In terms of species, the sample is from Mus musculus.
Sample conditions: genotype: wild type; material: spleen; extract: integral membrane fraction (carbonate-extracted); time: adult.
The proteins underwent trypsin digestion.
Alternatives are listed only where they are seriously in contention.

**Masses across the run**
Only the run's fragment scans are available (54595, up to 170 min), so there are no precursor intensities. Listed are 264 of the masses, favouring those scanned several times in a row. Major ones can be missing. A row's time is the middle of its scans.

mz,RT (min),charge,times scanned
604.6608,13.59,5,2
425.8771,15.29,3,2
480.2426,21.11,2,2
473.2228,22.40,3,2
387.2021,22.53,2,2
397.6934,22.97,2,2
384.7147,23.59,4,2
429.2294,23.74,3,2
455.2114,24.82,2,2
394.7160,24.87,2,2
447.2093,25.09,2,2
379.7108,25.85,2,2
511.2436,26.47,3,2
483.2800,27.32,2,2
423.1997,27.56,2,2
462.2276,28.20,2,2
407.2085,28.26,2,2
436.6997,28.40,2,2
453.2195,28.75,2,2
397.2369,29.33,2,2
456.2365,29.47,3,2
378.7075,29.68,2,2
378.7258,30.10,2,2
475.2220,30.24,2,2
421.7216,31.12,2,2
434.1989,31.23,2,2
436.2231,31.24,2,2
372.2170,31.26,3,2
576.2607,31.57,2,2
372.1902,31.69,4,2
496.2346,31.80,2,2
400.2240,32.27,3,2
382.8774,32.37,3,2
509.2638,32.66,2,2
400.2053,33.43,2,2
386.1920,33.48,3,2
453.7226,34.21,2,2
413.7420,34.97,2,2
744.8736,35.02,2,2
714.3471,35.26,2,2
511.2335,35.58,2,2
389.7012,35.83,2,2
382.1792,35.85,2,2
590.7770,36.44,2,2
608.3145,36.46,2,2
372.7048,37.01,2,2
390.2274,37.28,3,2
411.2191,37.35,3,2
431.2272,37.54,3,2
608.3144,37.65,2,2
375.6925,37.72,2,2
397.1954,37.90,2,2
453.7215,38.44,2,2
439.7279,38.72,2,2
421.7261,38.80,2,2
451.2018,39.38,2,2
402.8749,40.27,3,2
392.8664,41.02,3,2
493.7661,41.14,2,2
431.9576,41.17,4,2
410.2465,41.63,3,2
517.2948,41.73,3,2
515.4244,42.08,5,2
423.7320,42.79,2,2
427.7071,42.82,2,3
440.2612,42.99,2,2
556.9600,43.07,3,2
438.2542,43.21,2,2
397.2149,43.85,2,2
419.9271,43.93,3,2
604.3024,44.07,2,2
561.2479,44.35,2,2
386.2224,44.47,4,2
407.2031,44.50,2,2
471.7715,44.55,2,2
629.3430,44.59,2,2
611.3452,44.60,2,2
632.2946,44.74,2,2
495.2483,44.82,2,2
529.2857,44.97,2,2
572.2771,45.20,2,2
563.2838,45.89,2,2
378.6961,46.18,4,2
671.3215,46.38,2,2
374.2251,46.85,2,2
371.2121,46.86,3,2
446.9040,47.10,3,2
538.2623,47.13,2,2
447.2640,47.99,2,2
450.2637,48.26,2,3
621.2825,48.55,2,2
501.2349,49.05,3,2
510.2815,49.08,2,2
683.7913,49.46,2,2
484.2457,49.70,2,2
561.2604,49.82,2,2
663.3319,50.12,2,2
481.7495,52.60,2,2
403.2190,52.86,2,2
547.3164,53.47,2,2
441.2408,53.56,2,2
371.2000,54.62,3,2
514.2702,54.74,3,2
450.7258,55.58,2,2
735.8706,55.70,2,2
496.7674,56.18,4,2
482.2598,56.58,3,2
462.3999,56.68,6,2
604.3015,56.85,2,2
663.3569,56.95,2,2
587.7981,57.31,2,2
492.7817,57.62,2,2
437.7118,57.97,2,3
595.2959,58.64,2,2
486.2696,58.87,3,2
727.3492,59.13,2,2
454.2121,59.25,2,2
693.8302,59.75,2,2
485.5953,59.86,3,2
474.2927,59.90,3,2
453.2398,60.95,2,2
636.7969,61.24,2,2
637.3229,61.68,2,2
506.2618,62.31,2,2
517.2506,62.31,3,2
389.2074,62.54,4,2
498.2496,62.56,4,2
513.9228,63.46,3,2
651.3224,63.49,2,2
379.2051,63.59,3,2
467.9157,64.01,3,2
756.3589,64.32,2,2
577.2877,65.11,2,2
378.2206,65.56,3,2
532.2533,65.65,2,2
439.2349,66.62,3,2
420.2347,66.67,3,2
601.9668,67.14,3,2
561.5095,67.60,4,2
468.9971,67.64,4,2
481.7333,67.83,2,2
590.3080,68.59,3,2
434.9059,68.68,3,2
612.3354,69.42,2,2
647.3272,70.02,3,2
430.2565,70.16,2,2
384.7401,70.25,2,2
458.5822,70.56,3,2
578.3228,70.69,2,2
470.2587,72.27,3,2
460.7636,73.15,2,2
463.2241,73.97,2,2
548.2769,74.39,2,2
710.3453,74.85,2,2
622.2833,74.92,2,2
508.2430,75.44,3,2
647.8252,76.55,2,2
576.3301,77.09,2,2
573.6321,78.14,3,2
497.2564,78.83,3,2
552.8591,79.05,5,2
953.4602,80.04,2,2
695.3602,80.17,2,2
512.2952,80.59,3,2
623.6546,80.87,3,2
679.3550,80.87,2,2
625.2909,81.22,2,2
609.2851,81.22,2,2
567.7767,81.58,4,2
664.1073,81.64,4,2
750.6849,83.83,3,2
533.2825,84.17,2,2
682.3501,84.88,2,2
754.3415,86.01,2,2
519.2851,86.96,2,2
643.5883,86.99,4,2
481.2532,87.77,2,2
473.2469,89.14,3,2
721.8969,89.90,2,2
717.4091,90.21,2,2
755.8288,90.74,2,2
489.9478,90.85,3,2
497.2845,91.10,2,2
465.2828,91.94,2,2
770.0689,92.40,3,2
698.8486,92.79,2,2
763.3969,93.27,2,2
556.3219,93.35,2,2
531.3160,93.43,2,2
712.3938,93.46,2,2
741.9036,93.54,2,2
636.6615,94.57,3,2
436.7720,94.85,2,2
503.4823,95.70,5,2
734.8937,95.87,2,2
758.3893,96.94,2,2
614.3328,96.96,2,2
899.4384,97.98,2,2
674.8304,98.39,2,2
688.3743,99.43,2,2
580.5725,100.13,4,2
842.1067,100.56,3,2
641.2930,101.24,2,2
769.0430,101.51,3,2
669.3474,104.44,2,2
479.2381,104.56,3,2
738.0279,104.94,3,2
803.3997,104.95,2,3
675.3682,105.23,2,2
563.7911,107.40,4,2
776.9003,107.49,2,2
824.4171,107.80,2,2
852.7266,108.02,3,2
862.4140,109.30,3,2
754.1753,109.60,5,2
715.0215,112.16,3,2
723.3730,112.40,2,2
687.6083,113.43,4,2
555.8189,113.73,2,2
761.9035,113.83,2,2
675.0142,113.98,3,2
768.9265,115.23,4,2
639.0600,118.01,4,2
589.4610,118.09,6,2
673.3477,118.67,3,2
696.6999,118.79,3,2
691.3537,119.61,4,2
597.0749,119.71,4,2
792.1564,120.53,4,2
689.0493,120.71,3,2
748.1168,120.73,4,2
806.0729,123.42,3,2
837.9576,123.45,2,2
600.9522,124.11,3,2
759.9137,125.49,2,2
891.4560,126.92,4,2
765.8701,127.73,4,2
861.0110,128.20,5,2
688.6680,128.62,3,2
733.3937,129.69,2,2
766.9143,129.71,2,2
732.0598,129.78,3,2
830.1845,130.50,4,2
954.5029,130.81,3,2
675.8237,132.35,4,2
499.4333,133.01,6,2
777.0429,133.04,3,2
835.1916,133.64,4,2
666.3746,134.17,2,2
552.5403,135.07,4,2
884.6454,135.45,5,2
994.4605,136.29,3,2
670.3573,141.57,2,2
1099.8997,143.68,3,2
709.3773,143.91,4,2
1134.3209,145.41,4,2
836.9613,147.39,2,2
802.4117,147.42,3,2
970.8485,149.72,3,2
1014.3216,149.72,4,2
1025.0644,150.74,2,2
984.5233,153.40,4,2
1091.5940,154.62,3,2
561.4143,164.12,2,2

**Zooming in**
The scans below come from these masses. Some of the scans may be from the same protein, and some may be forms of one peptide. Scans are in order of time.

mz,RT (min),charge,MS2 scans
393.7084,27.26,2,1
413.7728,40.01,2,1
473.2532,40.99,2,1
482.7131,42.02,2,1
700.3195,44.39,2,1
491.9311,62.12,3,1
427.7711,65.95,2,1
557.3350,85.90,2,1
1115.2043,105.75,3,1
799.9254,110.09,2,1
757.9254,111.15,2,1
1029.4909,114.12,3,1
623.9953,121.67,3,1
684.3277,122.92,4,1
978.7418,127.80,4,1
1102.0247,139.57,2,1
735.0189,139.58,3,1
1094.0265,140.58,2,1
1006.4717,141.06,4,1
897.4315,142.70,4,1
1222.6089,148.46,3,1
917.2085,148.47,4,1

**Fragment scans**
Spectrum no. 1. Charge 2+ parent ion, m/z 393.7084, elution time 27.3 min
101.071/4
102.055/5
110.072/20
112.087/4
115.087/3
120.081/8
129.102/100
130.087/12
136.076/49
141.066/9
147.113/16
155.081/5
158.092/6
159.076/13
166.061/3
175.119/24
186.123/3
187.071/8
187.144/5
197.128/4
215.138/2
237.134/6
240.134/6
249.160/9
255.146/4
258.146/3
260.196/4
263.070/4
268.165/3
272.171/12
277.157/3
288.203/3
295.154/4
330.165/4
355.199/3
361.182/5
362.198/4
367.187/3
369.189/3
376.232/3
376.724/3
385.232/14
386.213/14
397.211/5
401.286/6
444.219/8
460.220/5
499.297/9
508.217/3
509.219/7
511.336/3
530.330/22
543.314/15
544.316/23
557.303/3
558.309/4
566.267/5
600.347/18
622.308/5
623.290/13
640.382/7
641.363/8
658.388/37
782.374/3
Peaks accounted for:
175.119	y1
272.171	y2
386.213	y3
499.297	y4
600.347	y5
187.071	b2
158.092	y1-NH3
255.146	y2-NH3
369.189	y3-NH3
159.076	a2
102.055	Imm-E
112.087	Imm-R-NH3
First choice: GETLNPR, probability 98%

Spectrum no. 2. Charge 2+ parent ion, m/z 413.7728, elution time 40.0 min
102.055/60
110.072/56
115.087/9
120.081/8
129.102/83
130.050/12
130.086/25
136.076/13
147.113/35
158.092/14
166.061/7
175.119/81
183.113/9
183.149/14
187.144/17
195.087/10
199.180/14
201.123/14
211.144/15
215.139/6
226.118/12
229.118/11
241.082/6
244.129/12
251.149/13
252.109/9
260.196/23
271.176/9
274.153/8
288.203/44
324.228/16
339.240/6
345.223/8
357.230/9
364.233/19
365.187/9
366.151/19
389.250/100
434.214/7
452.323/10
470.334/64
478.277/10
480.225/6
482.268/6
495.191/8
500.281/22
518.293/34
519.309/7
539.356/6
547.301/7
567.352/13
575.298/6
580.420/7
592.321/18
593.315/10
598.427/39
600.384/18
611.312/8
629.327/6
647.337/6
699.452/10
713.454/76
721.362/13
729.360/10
Peaks accounted for:
147.113	y1
260.196	y2
470.334	y4
598.427	y5
713.454	y6
357.230	y6 2+
229.118	b2
567.352	b5
129.102	y1-H2O
130.086	y1-NH3
452.323	y4-H2O
201.123	a2
539.356	a5
324.228	internal-PIL
339.240	internal-KPI
First choice: IDKPILK, probability 99%

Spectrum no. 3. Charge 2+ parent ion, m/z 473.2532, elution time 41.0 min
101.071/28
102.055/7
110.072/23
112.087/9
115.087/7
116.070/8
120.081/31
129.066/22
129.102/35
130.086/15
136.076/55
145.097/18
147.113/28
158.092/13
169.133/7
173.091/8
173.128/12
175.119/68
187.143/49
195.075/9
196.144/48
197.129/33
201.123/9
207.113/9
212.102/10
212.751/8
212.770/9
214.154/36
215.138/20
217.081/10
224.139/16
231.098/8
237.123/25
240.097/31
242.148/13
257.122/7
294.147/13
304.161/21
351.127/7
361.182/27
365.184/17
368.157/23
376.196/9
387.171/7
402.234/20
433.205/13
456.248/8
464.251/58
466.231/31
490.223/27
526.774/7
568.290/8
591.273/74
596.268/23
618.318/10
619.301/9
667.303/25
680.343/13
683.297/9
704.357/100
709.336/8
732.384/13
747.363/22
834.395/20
Peaks accounted for:
175.119	y1
304.161	y2
361.182	y3
490.223	y4
591.273	y5
704.357	y6
242.148	b2
158.092	y1-NH3
224.139	b2-H2O
568.290	b5-NH3
101.071	a1
214.154	a2
464.251	precursor-H2O 2+
102.055	Imm-E
112.087	Imm-R-NH3
First choice: QILTEGER, probability 99%

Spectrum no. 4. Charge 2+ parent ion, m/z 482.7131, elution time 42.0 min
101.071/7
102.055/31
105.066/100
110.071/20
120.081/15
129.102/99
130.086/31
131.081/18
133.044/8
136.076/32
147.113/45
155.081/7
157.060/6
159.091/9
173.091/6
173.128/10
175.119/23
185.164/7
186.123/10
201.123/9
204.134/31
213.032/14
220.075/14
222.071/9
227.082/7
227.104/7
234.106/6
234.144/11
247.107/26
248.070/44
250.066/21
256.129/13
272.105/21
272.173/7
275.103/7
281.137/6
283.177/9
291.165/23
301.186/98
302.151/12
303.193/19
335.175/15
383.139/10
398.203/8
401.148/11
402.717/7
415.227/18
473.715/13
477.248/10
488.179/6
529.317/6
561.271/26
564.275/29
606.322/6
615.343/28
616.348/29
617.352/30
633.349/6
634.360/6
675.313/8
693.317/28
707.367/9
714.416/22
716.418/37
Peaks accounted for:
147.113	y1
234.144	y2
291.165	y3
477.248	y4
564.275	y5
693.317	y6
272.105	b2
401.148	b3
488.179	b4
129.102	y1-H2O
130.086	y1-NH3
675.313	y6-H2O
383.139	b3-H2O
102.055	Imm-E
159.091	Imm-W
First choice: C[Pyro-carbamidomethyl]KESWGSK, probability 75%

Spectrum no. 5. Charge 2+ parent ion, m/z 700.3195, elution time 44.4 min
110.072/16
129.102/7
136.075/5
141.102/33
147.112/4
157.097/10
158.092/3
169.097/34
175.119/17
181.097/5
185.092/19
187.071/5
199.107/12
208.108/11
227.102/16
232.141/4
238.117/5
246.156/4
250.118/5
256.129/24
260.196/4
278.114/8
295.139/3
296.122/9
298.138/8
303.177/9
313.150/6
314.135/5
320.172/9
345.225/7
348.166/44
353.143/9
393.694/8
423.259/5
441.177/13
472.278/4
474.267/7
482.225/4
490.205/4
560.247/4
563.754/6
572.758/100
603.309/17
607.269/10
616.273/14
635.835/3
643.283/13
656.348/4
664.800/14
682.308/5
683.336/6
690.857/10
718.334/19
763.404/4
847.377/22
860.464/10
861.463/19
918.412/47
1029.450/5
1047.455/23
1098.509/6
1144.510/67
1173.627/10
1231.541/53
Peaks accounted for:
175.119	y1
246.156	y2
345.225	y3
474.267	y4
603.309	y5
718.334	y6
847.377	y7
918.412	y8
1047.455	y9
1144.510	y10
572.758	y10 2+
1231.541	y11
616.273	y11 2+
664.800	y12 2+
169.097	b2
256.129	b3
482.225	b5
682.308	b7
158.092	y1-NH3
1029.450	y9-H2O
563.754	y10-H2O 2+
607.269	y11-H2O 2+
238.117	b3-H2O
141.102	a2
157.097	internal-PS-CO
185.092	internal-PS
199.107	internal-PE-CO
227.102	internal-PE
296.122	internal-SPE-H2O
298.138	internal-PEA
314.135	internal-SPE
First choice: APSPEAEDEEVAR, probability 99%

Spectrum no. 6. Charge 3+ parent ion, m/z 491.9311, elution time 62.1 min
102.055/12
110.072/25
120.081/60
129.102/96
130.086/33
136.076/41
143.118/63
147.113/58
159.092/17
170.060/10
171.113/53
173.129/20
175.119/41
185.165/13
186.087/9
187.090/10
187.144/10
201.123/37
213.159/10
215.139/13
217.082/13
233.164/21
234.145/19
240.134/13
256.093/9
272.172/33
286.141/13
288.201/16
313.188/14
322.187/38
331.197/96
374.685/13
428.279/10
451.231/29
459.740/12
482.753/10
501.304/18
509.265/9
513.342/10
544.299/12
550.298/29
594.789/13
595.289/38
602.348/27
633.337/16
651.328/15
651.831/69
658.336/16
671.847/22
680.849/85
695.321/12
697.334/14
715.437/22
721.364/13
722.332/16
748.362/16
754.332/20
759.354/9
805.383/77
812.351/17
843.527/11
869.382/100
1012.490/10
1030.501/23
Peaks accounted for:
147.113	y1
234.145	y2
331.197	y3
501.304	y5
602.348	y6
715.437	y7
843.527	y8
544.299	y10 2+
680.849	y13 2+
171.113	b2
759.354	b7
1030.501	b10
129.102	y1-H2O
130.086	y1-NH3
313.188	y3-H2O
671.847	y13-H2O 2+
240.134	b3-H2O
1012.490	b10-H2O
143.118	a2
102.055	Imm-E
First choice: IGSEDEKLTGLPSK, probability 99%

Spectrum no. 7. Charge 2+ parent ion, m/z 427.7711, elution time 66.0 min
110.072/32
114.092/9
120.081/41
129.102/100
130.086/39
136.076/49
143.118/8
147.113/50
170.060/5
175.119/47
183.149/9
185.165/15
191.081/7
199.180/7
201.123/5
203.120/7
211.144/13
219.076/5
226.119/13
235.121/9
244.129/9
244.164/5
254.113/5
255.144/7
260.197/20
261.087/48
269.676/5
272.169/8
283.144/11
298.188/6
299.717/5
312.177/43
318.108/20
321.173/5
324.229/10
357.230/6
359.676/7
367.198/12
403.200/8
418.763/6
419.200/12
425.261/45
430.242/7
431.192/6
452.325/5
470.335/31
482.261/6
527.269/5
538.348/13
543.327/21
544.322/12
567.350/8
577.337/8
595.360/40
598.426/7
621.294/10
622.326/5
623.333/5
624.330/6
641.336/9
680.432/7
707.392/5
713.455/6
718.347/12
Against scan 2, this peptide measures about 28.00 Da heavier. Shared peaks include that scan's y1, y2, y4, y5, y6 and y6 2+.
Peaks accounted for:
147.113	y1
260.197	y2
470.335	y4
598.426	y5
299.717	y5 2+
713.455	y6
357.230	y6 2+
482.261	b4
129.102	y1-H2O
130.086	y1-NH3
452.325	y4-H2O
367.198	b3-H2O
577.337	b5-H2O
114.092	a1
418.763	precursor-H2O 2+
324.229	internal-PIL
First choice: [Formyl]-IDKPILK, probability 90%

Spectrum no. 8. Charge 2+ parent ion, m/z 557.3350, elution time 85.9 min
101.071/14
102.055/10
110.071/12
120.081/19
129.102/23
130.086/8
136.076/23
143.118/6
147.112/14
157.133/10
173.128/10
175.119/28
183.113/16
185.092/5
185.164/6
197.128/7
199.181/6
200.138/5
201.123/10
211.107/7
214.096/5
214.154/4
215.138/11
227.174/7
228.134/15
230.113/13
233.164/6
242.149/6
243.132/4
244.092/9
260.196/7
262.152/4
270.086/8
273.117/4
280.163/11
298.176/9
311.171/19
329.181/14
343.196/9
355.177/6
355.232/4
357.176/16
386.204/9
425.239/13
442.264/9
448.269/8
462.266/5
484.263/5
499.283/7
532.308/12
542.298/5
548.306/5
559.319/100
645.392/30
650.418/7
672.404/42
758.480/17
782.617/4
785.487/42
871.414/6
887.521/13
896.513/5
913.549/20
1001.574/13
Peaks accounted for:
175.119	y1
262.152	y2
462.266	y4
559.319	y5
280.163	y5 2+
672.404	y6
785.487	y7
913.549	y8
201.123	b2
329.181	b3
442.264	b4
542.298	y5-NH3
896.513	y8-NH3
448.269	y8-H2O 2+
499.283	y9-NH3 2+
183.113	b2-H2O
311.171	b3-H2O
425.239	b4-NH3
173.128	a2
185.092	internal-PS
199.181	internal-LL-CO
214.154	internal-QL-CO
227.174	internal-LL
230.113	internal-TQ
242.149	internal-QL
298.176	internal-LPS
343.196	internal-TQL
355.232	internal-QLL
101.071	Imm-Q
First choice: VTQLLPSISR, probability 99%
Likely also present: INEILSNALK/2 at m/z 557.83, with y1 147.112, b2 228.134, y2 260.196, b3 357.176, y5 532.308, y6 645.392, y7 758.480, y8 887.521

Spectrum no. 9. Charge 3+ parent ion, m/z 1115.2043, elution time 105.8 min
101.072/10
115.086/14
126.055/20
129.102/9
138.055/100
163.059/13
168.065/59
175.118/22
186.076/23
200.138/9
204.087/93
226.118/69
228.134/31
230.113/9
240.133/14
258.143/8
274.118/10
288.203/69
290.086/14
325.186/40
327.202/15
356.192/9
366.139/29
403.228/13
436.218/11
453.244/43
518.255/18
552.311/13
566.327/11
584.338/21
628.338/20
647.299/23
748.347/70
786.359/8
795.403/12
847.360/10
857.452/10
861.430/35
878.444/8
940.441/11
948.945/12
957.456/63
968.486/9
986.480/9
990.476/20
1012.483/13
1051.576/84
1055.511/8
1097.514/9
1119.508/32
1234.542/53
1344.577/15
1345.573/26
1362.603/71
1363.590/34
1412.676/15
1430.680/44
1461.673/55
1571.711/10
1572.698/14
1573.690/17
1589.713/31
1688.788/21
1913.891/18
Peaks accounted for:
175.118	y1
288.203	y2
403.228	y3
518.255	y4
647.299	y5
748.347	y6
861.430	y7
990.476	y8
1119.508	y9
1234.542	y10
1362.603	y11
1461.673	y12
1589.713	y13
1688.788	y14
1913.891	y16
957.456	y16 2+
258.143	b2
584.338	b5
857.452	b7
986.480	b8
1430.680	b12
1055.511	b18 2+
1344.577	y11-H2O
1345.573	y11-NH3
1571.711	y13-H2O
1572.698	y13-NH3
786.359	y13-H2O 2+
948.945	y16-NH3 2+
1012.483	y17-H2O 2+
240.133	b2-H2O
566.327	b5-H2O
968.486	b8-H2O
1412.676	b12-H2O
200.138	internal-NL-CO
226.118	internal-QP
228.134	internal-NL
230.113	internal-QT
274.118	internal-SW
325.186	internal-PQV
327.202	internal-NLV
356.192	internal-QVQ
453.244	internal-QPQV
552.311	internal-PQVQV
101.072	Imm-Q
1573.690	y13-NH3 iso1
First choice: EKNLVSWESQTQPQVQVQDEEITEDDLR, probability 98%

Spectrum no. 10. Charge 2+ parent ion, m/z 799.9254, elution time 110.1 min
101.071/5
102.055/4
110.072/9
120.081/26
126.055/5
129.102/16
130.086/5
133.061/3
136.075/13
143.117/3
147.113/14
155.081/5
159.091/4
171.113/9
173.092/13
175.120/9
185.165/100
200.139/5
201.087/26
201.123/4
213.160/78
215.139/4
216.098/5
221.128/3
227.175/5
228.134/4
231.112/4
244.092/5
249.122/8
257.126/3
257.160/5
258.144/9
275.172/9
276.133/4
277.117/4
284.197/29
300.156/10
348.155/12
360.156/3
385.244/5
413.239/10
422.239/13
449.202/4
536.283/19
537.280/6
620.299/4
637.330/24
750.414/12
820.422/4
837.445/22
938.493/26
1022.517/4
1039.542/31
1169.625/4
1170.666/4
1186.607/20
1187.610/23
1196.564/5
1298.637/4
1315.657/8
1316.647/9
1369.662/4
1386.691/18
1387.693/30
Peaks accounted for:
147.113	y1
275.172	y2
422.239	y3
536.283	y4
637.330	y5
750.414	y6
837.445	y7
938.493	y8
1039.542	y9
1186.607	y10
1315.657	y11
1386.691	y12
213.160	b2
284.197	b3
413.239	b4
129.102	y1-H2O
130.086	y1-NH3
257.160	y2-H2O
258.144	y2-NH3
620.299	y5-NH3
820.422	y7-NH3
1022.517	y9-NH3
1369.662	y12-NH3
185.165	a2
385.244	a4
143.117	internal-VA-CO
171.113	internal-VA
173.092	internal-AE-CO
201.087	internal-AE
201.123	internal-SL
215.139	internal-LT
216.098	internal-TN
221.128	internal-FT-CO
231.112	internal-FT-H2O
249.122	internal-FT
276.133	internal-FQ
277.117	internal-EF
300.156	internal-VAE
348.155	internal-AEF
449.202	internal-AEFT
101.071	Imm-Q
102.055	Imm-E
120.081	Imm-F
1187.610	y10 iso1
First choice: LVAEFTTSLTNFQK, probability 99%

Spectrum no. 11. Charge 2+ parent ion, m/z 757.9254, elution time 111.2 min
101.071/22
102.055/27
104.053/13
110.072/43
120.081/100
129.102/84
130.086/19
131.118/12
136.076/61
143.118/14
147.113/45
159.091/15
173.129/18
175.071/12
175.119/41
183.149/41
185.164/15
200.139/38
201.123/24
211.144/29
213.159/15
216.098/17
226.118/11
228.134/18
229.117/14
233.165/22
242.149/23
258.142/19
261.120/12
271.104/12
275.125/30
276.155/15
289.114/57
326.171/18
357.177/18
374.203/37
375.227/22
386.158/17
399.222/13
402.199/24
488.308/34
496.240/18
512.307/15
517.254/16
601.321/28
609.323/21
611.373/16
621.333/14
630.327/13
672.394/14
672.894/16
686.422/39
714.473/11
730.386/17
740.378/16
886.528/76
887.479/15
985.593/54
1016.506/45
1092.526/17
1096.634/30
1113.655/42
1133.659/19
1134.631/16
Peaks accounted for:
147.113	y1
276.155	y2
375.227	y3
488.308	y4
714.473	y6
886.528	y8
985.593	y9
1113.655	y10
175.071	b2
289.114	b3
402.199	b4
129.102	y1-H2O
130.086	y1-NH3
258.142	y2-H2O
1096.634	y10-NH3
271.104	b3-H2O
261.120	a3
374.203	a4
399.222	internal-GDLI
101.071	Imm-Q
102.055	Imm-E
First choice: SSNIQVGDLILVEK, probability 99%

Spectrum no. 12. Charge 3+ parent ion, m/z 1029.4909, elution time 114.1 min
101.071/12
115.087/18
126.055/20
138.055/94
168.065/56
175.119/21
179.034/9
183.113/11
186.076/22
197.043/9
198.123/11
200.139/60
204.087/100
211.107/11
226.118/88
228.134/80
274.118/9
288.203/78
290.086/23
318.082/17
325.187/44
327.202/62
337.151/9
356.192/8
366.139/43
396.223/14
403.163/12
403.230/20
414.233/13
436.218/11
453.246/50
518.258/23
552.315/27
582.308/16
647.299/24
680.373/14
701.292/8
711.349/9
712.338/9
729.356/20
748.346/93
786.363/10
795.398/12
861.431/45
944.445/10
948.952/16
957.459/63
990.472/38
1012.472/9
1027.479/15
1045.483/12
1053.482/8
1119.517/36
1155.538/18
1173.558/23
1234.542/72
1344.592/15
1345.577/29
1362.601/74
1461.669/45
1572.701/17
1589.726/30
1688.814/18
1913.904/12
Relative to scan 9, the neutral mass is about 257.14 Da lighter. Recurring here: that scan's y8, y9, y10, y11, y12, y13, y16 and y16 2+. Shifted by that mass: scan 9's b5 to 327.202 (b3 here), b8 to 729.356 (b6 here), b12 to 1173.558 (b10 here).
Peaks accounted for:
175.119	y1
288.203	y2
403.230	y3
518.258	y4
647.299	y5
748.346	y6
861.431	y7
990.472	y8
1119.517	y9
1234.542	y10
1362.601	y11
1461.669	y12
1589.726	y13
1913.904	y16
957.459	y16 2+
228.134	b2
327.202	b3
414.233	b4
729.356	b6
944.445	b8
1173.558	b10
1344.592	y11-H2O
1345.577	y11-NH3
1572.701	y13-NH3
786.363	y13-H2O 2+
948.952	y16-NH3 2+
1012.472	y17-H2O 2+
211.107	b2-NH3
396.223	b4-H2O
582.308	b5-H2O
711.349	b6-H2O
1027.479	b9-H2O
1155.538	b10-H2O
200.139	a2
198.123	internal-QP-CO
226.118	internal-QP
274.118	internal-SW
325.187	internal-PQV
356.192	internal-QVQ
403.163	internal-SWE
453.246	internal-QPQV
552.315	internal-PQVQV
680.373	internal-PQVQVQ
101.071	Imm-Q
First choice: NLVSWESQTQPQVQVQDEEITEDDLR, probability 99%

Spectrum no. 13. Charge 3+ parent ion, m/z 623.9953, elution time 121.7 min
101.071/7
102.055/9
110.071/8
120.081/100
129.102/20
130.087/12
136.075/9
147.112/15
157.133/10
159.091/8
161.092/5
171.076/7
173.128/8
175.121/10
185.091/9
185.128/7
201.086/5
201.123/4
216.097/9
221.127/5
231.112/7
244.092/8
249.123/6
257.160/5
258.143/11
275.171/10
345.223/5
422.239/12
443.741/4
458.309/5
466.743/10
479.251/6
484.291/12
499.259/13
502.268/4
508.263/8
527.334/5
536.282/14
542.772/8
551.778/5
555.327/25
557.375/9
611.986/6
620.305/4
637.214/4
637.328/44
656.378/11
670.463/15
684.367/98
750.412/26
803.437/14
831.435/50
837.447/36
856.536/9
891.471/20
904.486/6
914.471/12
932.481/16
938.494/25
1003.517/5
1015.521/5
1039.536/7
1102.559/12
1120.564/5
Against scan 10, this peptide measures about 271.13 Da heavier. The peaks in common include scan 10's y2, y3, y4, y5, y6, y7, y8 and y9. Shifted by that mass: that scan's b2 to 484.291 (b4 here), b3 to 555.327 (b5 here), b4 to 684.367 (b6 here).
Peaks accounted for:
147.112	y1
275.171	y2
422.239	y3
536.282	y4
637.328	y5
750.412	y6
837.447	y7
938.494	y8
1039.536	y9
484.291	b4
555.327	b5
684.367	b6
831.435	b7
932.481	b8
466.743	b8 2+
1120.564	b10
129.102	y1-H2O
130.087	y1-NH3
257.160	y2-H2O
258.143	y2-NH3
620.305	y5-NH3
914.471	b8-H2O
1015.521	b9-H2O
508.263	b9-H2O 2+
1102.559	b10-H2O
551.778	b10-H2O 2+
803.437	a7
904.486	a8
173.128	internal-SL-CO
201.086	internal-AE
201.123	internal-SL
216.097	internal-TN
221.127	internal-FT-CO
231.112	internal-FT-H2O
249.123	internal-FT
101.071	Imm-Q
102.055	Imm-E
120.081	Imm-F
First choice: DRLVAEFTTSLTNFQK, probability 99%

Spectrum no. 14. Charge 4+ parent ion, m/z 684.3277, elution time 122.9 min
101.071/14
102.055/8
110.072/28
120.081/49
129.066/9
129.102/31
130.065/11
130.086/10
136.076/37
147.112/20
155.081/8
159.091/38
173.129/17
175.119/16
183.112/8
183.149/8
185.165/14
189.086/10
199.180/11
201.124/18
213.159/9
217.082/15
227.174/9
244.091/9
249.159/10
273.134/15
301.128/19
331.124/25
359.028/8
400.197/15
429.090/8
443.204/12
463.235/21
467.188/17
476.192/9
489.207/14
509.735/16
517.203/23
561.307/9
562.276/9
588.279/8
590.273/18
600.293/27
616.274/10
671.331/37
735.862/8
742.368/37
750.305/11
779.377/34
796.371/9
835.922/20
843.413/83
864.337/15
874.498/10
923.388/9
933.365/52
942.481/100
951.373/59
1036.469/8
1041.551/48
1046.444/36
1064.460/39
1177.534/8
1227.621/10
Peaks accounted for:
147.112	y1
463.235	y4
600.293	y5
671.331	y6
742.368	y7
843.413	y8
942.481	y9
1041.551	y10
1227.621	y11
735.862	y13 2+
779.377	y14 2+
835.922	y15 2+
443.204	b4
590.273	b5
750.305	b6
864.337	b8
951.373	b9
476.192	b9 2+
1064.460	b10
1177.534	b11
129.102	y1-H2O
130.086	y1-NH3
933.365	b9-H2O
467.188	b9-H2O 2+
1046.444	b10-H2O
562.276	a5
923.388	a9
1036.469	a10
173.129	internal-SL-CO
183.112	internal-SL-H2O
189.086	internal-SE-CO
199.180	internal-LI-CO
201.124	internal-SL
217.082	internal-SE
227.174	internal-LI
244.091	internal-EN
273.134	internal-NW-CO
301.128	internal-NW
331.124	internal-SEN
400.197	internal-NWV
517.203	internal-SENW
102.055	Imm-E
110.072	Imm-H
120.081	Imm-F
159.091	Imm-W
First choice: TGFHFC[Carbamidomethyl]GGSLISENWVVTAAHC[Carbamidomethyl]GVK, probability 99%

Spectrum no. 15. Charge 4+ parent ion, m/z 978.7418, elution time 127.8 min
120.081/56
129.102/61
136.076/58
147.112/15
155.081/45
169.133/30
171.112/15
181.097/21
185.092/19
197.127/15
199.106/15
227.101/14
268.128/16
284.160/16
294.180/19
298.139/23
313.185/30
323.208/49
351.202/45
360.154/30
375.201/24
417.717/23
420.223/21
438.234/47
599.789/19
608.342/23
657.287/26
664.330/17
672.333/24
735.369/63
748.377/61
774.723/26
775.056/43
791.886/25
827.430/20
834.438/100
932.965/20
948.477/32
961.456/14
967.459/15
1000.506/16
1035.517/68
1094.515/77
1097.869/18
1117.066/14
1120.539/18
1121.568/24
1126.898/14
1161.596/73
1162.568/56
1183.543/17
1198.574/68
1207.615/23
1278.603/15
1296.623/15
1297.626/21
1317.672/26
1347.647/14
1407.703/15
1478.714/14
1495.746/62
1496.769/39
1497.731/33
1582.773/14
Peaks accounted for:
147.112	y1
608.342	y5
834.438	y7
417.717	y7 2+
948.477	y8
1035.517	y9
1198.574	y10
599.789	y10 2+
1297.626	y11
1495.746	y13
748.377	y13 2+
1582.773	y14
791.886	y14 2+
1161.596	y21 2+
774.723	y21 3+
1317.672	y24 2+
185.092	b2
1278.603	b13
129.102	y1-H2O
1478.714	y13-NH3
155.081	internal-PG
169.133	internal-PV-CO
171.112	internal-PT-CO
181.097	internal-PT-H2O
197.127	internal-PV
199.106	internal-PT
227.101	internal-PE
284.160	internal-PVS
294.180	internal-PPV
298.139	internal-PEA
313.185	internal-PSK
323.208	internal-KPP
351.202	internal-PGPV
360.154	internal-PFD
438.234	internal-PGPVS
657.287	internal-PEAPFD
672.333	internal-PFDPSK
120.081	Imm-F
136.076	Imm-Y
775.056	y21 3+ iso1
First choice: [Acetyl]-AAPGPVSPEAPFDPSKPPVIEGFSPTVYSNPEGFKEK, probability 90%

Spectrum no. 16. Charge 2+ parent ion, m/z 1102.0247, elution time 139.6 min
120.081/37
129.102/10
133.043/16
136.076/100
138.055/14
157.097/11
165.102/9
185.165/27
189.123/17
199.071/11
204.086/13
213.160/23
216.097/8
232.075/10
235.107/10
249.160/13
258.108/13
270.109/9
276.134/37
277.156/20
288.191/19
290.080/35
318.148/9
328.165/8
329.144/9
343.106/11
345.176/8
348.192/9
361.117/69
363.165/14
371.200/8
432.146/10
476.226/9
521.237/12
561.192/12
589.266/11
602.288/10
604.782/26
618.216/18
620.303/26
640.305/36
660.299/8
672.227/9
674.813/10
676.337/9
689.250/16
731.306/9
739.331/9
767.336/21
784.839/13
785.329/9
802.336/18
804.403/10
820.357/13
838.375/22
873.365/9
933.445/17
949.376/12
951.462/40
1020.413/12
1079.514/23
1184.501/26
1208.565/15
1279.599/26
Peaks accounted for:
189.123	y2
288.191	y3
276.134	b2
363.165	b3
521.237	b5
620.303	b6
767.336	b7
838.375	b8
951.462	b9
1079.514	b10
1208.565	b11
1279.599	b12
602.288	b6-H2O
820.357	b8-H2O
933.445	b9-H2O
318.148	internal-AVM[Oxidation]
329.144	internal-QEA
343.106	internal-EAC[Carbamidomethyl]-H2O
345.176	internal-SSAV
348.192	internal-AYL
361.117	internal-EAC[Carbamidomethyl]
120.081	Imm-F
133.043	Imm-C(cam)
136.076	Imm-Y
First choice: FQSSAVM[Oxidation]ALQEAC[Carbamidomethyl]EAYLVGL, probability 99%

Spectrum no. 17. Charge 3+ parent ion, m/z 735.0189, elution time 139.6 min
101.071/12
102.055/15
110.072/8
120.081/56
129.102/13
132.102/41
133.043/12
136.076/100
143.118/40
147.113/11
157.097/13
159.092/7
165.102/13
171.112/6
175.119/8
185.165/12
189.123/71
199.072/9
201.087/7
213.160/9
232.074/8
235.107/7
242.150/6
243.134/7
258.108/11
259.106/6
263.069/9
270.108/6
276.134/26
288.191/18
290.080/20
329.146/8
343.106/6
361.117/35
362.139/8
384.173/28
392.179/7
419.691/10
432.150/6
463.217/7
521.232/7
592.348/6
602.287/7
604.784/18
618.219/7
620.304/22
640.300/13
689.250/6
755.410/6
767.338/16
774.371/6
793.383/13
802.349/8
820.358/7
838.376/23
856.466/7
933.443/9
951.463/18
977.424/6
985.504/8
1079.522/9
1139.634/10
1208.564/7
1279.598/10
Same neutral mass as scan 16, in a different charge state and at about the same time. Recurring here: that scan's b7, b8, b9, b10, b11, b12, y2 and y3.
Peaks accounted for:
132.102	y1
189.123	y2
288.191	y3
276.134	b2
521.232	b5
620.304	b6
767.338	b7
838.376	b8
951.463	b9
1079.522	b10
1208.564	b11
1279.598	b12
171.112	y2-H2O
259.106	b2-NH3
602.287	b6-H2O
820.358	b8-H2O
933.443	b9-H2O
129.102	internal-VG-CO
157.097	internal-VG
185.165	internal-LV-CO
201.087	internal-EA
213.160	internal-LV
232.074	internal-AC[Carbamidomethyl]
235.107	internal-AY
242.150	internal-LQ
258.108	internal-QE
290.080	internal-C[Carbamidomethyl]E
329.146	internal-QEA
343.106	internal-EAC[Carbamidomethyl]-H2O
361.117	internal-EAC[Carbamidomethyl]
101.071	Imm-Q
102.055	Imm-E
120.081	Imm-F
133.043	Imm-C(cam)
136.076	Imm-Y
First choice: FQSSAVM[Oxidation]ALQEAC[Carbamidomethyl]EAYLVGL, probability 99%

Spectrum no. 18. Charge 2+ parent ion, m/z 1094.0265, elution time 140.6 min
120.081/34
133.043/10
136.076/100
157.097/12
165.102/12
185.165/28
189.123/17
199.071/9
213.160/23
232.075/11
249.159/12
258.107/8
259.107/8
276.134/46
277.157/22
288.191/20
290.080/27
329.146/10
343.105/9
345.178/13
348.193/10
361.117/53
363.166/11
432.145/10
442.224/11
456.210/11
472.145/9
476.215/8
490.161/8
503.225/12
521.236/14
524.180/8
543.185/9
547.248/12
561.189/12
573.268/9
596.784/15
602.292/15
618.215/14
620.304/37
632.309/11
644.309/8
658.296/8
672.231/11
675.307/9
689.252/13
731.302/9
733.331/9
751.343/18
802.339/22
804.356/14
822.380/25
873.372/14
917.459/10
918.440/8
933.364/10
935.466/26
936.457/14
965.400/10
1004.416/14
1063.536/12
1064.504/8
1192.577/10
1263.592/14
Against scan 16, the neutral mass is about 16.00 Da lighter. The peaks in common include that scan's b2, b3, b5, b6, y2 and y3. Moved by the same mass: scan 16's b7 to 751.343, b8 to 822.380, b9 to 935.466, b12 to 1263.592.
Peaks accounted for:
189.123	y2
288.191	y3
276.134	b2
363.166	b3
521.236	b5
620.304	b6
751.343	b7
822.380	b8
935.466	b9
1263.592	b12
259.107	b2-NH3
503.225	b5-H2O
602.292	b6-H2O
733.331	b7-H2O
917.459	b9-H2O
918.440	b9-NH3
157.097	internal-VG
185.165	internal-LV-CO
213.160	internal-LV
232.075	internal-AC[Carbamidomethyl]
249.159	internal-YL-CO
258.107	internal-QE
277.157	internal-YL
290.080	internal-C[Carbamidomethyl]E
329.146	internal-QEA
343.105	internal-EAC[Carbamidomethyl]-H2O
345.178	internal-SSAV
348.193	internal-AYL
361.117	internal-EAC[Carbamidomethyl]
490.161	internal-EAC[Carbamidomethyl]E
524.180	internal-C[Carbamidomethyl]EAY
120.081	Imm-F
133.043	Imm-C(cam)
136.076	Imm-Y
First choice: FQSSAVMALQEAC[Carbamidomethyl]EAYLVGL, probability 99%

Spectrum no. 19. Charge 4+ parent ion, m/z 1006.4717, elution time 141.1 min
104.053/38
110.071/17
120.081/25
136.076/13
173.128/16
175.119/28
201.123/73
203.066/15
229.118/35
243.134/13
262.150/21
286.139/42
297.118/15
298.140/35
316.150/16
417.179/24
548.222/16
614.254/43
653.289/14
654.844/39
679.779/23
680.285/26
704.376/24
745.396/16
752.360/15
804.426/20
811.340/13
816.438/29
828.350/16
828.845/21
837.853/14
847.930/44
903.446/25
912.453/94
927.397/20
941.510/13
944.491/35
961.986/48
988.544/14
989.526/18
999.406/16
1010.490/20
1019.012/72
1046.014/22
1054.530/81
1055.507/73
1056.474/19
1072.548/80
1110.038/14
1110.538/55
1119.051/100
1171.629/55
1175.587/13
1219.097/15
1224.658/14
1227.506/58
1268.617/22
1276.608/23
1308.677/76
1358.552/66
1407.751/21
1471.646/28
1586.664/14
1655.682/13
Peaks accounted for:
175.119	y1
262.150	y2
745.396	y6
816.438	y7
944.491	y8
1072.548	y9
1171.629	y10
1308.677	y11
654.844	y11 2+
1407.751	y12
704.376	y12 2+
804.426	y14 2+
847.930	y15 2+
912.453	y16 2+
961.986	y17 2+
1019.012	y18 2+
1054.530	y19 2+
1119.051	y20 2+
1175.587	y21 2+
1219.097	y22 2+
1276.608	y23 2+
229.118	b2
286.139	b3
417.179	b4
548.222	b5
927.397	b8
1227.506	b11
614.254	b11 2+
1358.552	b12
679.779	b12 2+
1471.646	b13
1586.664	b14
1055.507	y9-NH3
903.446	y16-H2O 2+
1010.490	y18-NH3 2+
1046.014	y19-NH3 2+
1110.038	y20-H2O 2+
1110.538	y20-NH3 2+
1655.682	b15-H2O
828.350	b15-H2O 2+
828.845	b15-NH3 2+
201.123	a2
203.066	internal-DS
243.134	internal-IE
298.140	internal-IDS-H2O
316.150	internal-IDS
104.053	Imm-M
110.071	Imm-H
680.285	b12 2+ iso1
First choice: DLGMMIHEQGDMIDSIEANVESAEVHVQQANQQLSR, probability 99%

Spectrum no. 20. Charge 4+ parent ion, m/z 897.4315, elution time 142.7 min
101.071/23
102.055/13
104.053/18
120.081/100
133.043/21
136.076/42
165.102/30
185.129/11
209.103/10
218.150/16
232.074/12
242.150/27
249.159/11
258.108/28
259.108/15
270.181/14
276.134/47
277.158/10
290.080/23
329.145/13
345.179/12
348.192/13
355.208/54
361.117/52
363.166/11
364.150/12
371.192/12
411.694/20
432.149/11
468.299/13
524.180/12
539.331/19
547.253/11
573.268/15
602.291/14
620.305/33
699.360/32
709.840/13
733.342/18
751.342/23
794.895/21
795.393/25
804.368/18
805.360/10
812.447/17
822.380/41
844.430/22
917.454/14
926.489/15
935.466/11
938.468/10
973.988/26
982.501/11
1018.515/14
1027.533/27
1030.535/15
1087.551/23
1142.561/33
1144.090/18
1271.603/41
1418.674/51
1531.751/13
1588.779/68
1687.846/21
Relative to scan 18, this peptide measures about 1399.66 Da heavier. Recurring here: that scan's b2, b3, b6, b7, b8 and b9. Shifted by that mass: that scan's y2 to 1588.779 (y14 here), y3 to 1687.846 (y15 here).
Peaks accounted for:
218.150	y2
355.208	y3
539.331	y5
699.360	y6
812.447	y7
926.489	y8
1027.533	y9
1142.561	y10
1271.603	y11
1418.674	y12
709.840	y12 2+
1531.751	y13
1588.779	y14
794.895	y14 2+
1687.846	y15
844.430	y15 2+
982.501	y17 2+
276.134	b2
363.166	b3
620.305	b6
751.342	b7
822.380	b8
935.466	b9
973.988	y17-NH3 2+
259.108	b2-NH3
602.291	b6-H2O
804.368	b8-H2O
805.360	b8-NH3
917.454	b9-H2O
185.129	internal-AL
209.103	internal-HA
232.074	internal-AC[Carbamidomethyl]
242.150	internal-LQ
258.108	internal-QE
270.181	internal-LVG
290.080	internal-C[Carbamidomethyl]E
329.145	internal-QEA
345.179	internal-SSAV
348.192	internal-AYL
361.117	internal-EAC[Carbamidomethyl]
364.150	internal-EAY
371.192	internal-LQE
524.180	internal-C[Carbamidomethyl]EAY
101.071	Imm-Q
102.055	Imm-E
104.053	Imm-M
120.081	Imm-F
133.043	Imm-C(cam)
136.076	Imm-Y
795.393	y14 2+ iso1
First choice: FQSSAVMALQEAC[Carbamidomethyl]EAYLVGLFEDTNLC[Carbamidomethyl]AIHAK, probability 99%

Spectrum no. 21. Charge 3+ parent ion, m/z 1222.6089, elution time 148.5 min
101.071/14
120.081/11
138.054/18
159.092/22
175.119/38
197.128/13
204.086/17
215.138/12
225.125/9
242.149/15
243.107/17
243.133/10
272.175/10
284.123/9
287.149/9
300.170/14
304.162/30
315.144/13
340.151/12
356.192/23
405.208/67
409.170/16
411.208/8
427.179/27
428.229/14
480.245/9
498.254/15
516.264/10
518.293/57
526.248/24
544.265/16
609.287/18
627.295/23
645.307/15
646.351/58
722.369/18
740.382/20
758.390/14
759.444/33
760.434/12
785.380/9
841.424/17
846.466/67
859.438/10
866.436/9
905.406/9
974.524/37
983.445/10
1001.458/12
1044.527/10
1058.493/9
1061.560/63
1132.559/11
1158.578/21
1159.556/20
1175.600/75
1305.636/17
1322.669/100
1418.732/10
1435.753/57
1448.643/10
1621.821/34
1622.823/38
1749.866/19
Peaks accounted for:
175.119	y1
304.162	y2
405.208	y3
518.293	y4
646.351	y5
846.466	y7
974.524	y8
1061.560	y9
1175.600	y10
1322.669	y11
1435.753	y12
1621.821	y13
243.133	b2
544.265	b5
645.307	b6
758.390	b7
859.438	b8
1132.559	b10
1448.643	b13
1044.527	y9-NH3
1158.578	y10-NH3
1305.636	y11-NH3
1418.732	y12-NH3
866.436	y14-H2O 2+
225.125	b2-H2O
340.151	b3-H2O
427.179	b4-H2O
526.248	b5-H2O
627.295	b6-H2O
740.382	b7-H2O
841.424	b8-H2O
1001.458	b9-H2O
215.138	a2
516.264	a5
242.149	internal-IQ
243.107	internal-GAN
272.175	internal-WL-CO
287.149	internal-QW-CO
300.170	internal-WL
315.144	internal-QW
356.192	internal-NIQ
428.229	internal-IQW
101.071	Imm-Q
120.081	Imm-F
159.092	Imm-W
1622.823	y13 iso1
First choice: ELDSVTLTC[Carbamidomethyl]LSNDIGANIQWLFNSQSLQLTER, probability 99%

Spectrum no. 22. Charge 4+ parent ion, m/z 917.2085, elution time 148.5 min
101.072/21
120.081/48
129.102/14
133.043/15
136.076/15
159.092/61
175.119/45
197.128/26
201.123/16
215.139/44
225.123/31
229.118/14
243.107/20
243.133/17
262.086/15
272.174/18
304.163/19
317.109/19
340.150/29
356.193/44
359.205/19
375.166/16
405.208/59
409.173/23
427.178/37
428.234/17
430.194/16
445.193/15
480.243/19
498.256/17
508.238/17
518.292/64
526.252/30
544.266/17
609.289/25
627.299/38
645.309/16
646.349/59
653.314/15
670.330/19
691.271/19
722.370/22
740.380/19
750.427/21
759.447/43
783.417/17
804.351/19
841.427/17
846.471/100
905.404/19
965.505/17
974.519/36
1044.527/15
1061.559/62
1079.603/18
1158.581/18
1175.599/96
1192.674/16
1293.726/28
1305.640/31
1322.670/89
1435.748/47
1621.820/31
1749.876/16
The same neutral mass as scan 21, at another charge and at about the same time. The peaks in common include scan 21's y5, y7, y8, y9, y10, y11, y12 and y13.
Peaks accounted for:
175.119	y1
304.163	y2
405.208	y3
518.292	y4
646.349	y5
759.447	y6
846.471	y7
974.519	y8
1061.559	y9
1175.599	y10
1322.670	y11
1435.748	y12
1621.820	y13
1749.876	y14
243.133	b2
445.193	b4
544.266	b5
645.309	b6
1044.527	y9-NH3
1158.581	y10-NH3
1305.640	y11-NH3
653.314	y11-NH3 2+
225.123	b2-H2O
340.150	b3-H2O
427.178	b4-H2O
526.252	b5-H2O
627.299	b6-H2O
740.380	b7-H2O
841.427	b8-H2O
215.139	a2
201.123	internal-VT
229.118	internal-LD
243.107	internal-GAN
262.086	internal-TC[Carbamidomethyl]
317.109	internal-SND
356.193	internal-NIQ
375.166	internal-LTC[Carbamidomethyl]
430.194	internal-LSND
101.072	Imm-Q
120.081	Imm-F
133.043	Imm-C(cam)
159.092	Imm-W
First choice: ELDSVTLTC[Carbamidomethyl]LSNDIGANIQWLFNSQSLQLTER, probability 99%

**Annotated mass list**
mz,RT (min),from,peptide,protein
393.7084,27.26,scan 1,GETLNPR,Rdh13
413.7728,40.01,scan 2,IDKPILK,Rpl8
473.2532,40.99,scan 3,QILTEGER,Rft1
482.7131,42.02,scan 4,C[Pyro-carbamidomethyl]KESWGSK (uncertain),"Ctrb1, if the peptide is right"
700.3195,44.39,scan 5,APSPEAEDEEVAR,Rdh13
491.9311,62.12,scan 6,IGSEDEKLTGLPSK,Ptpn2
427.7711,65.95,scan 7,[Formyl]-IDKPILK,Rpl8
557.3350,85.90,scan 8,VTQLLPSISR,Rft1
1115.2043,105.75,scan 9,EKNLVSWESQTQPQVQVQDEEITEDDLR,Stx7
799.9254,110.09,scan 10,LVAEFTTSLTNFQK,Stx7
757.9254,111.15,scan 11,SSNIQVGDLILVEK,Atp9a
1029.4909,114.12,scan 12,NLVSWESQTQPQVQVQDEEITEDDLR,Stx7
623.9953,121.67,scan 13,DRLVAEFTTSLTNFQK,Stx7
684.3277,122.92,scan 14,TGFHFC[Carbamidomethyl]GGSLISENWVVTAAHC[Carbamidomethyl]GVK,Ctrb1
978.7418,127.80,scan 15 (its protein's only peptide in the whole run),[Acetyl]-AAPGPVSPEAPFDPSKPPVIEGFSPTVYSNPEGFKEK,Higd2a (rests on one peptide)
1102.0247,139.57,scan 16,FQSSAVM[Oxidation]ALQEAC[Carbamidomethyl]EAYLVGL,H3c1
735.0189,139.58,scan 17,FQSSAVM[Oxidation]ALQEAC[Carbamidomethyl]EAYLVGL,H3c1
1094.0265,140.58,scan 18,FQSSAVMALQEAC[Carbamidomethyl]EAYLVGL,H3c1
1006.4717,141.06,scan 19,DLGMMIHEQGDMIDSIEANVESAEVHVQQANQQLSR,Stx7
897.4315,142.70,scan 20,FQSSAVMALQEAC[Carbamidomethyl]EAYLVGLFEDTNLC[Carbamidomethyl]AIHAK,H3c1
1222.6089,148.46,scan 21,ELDSVTLTC[Carbamidomethyl]LSNDIGANIQWLFNSQSLQLTER,Ceacam1
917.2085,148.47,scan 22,ELDSVTLTC[Carbamidomethyl]LSNDIGANIQWLFNSQSLQLTER,Ceacam1

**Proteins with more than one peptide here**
- Scans 1 and 5: 2 peptides of Retinol dehydrogenase 13 (Rdh13, Q8CEE7). These scans cover residues 84-90 and 295-307 of its 334 residues.
- Scans 3 and 8: 2 peptides of Man(5)GlcNAc(2)-PP-dolichol translocation protein RFT1 (Rft1, Q8C3B8). These scans cover residues 221-230 and 254-261 of its 541 residues.
- Scans 9, 10, 12, 13 and 19: 5 peptides of Syntaxin-7 (Stx7, O70439). These scans cover residues 91-106, 139-166 and 191-226 of its 261 residues.
- Scans 16, 17, 18 and 20: 2 peptides of Histone H3.1 (H3c1, P68433). These scans cover residues 85-116 of its 136 residues.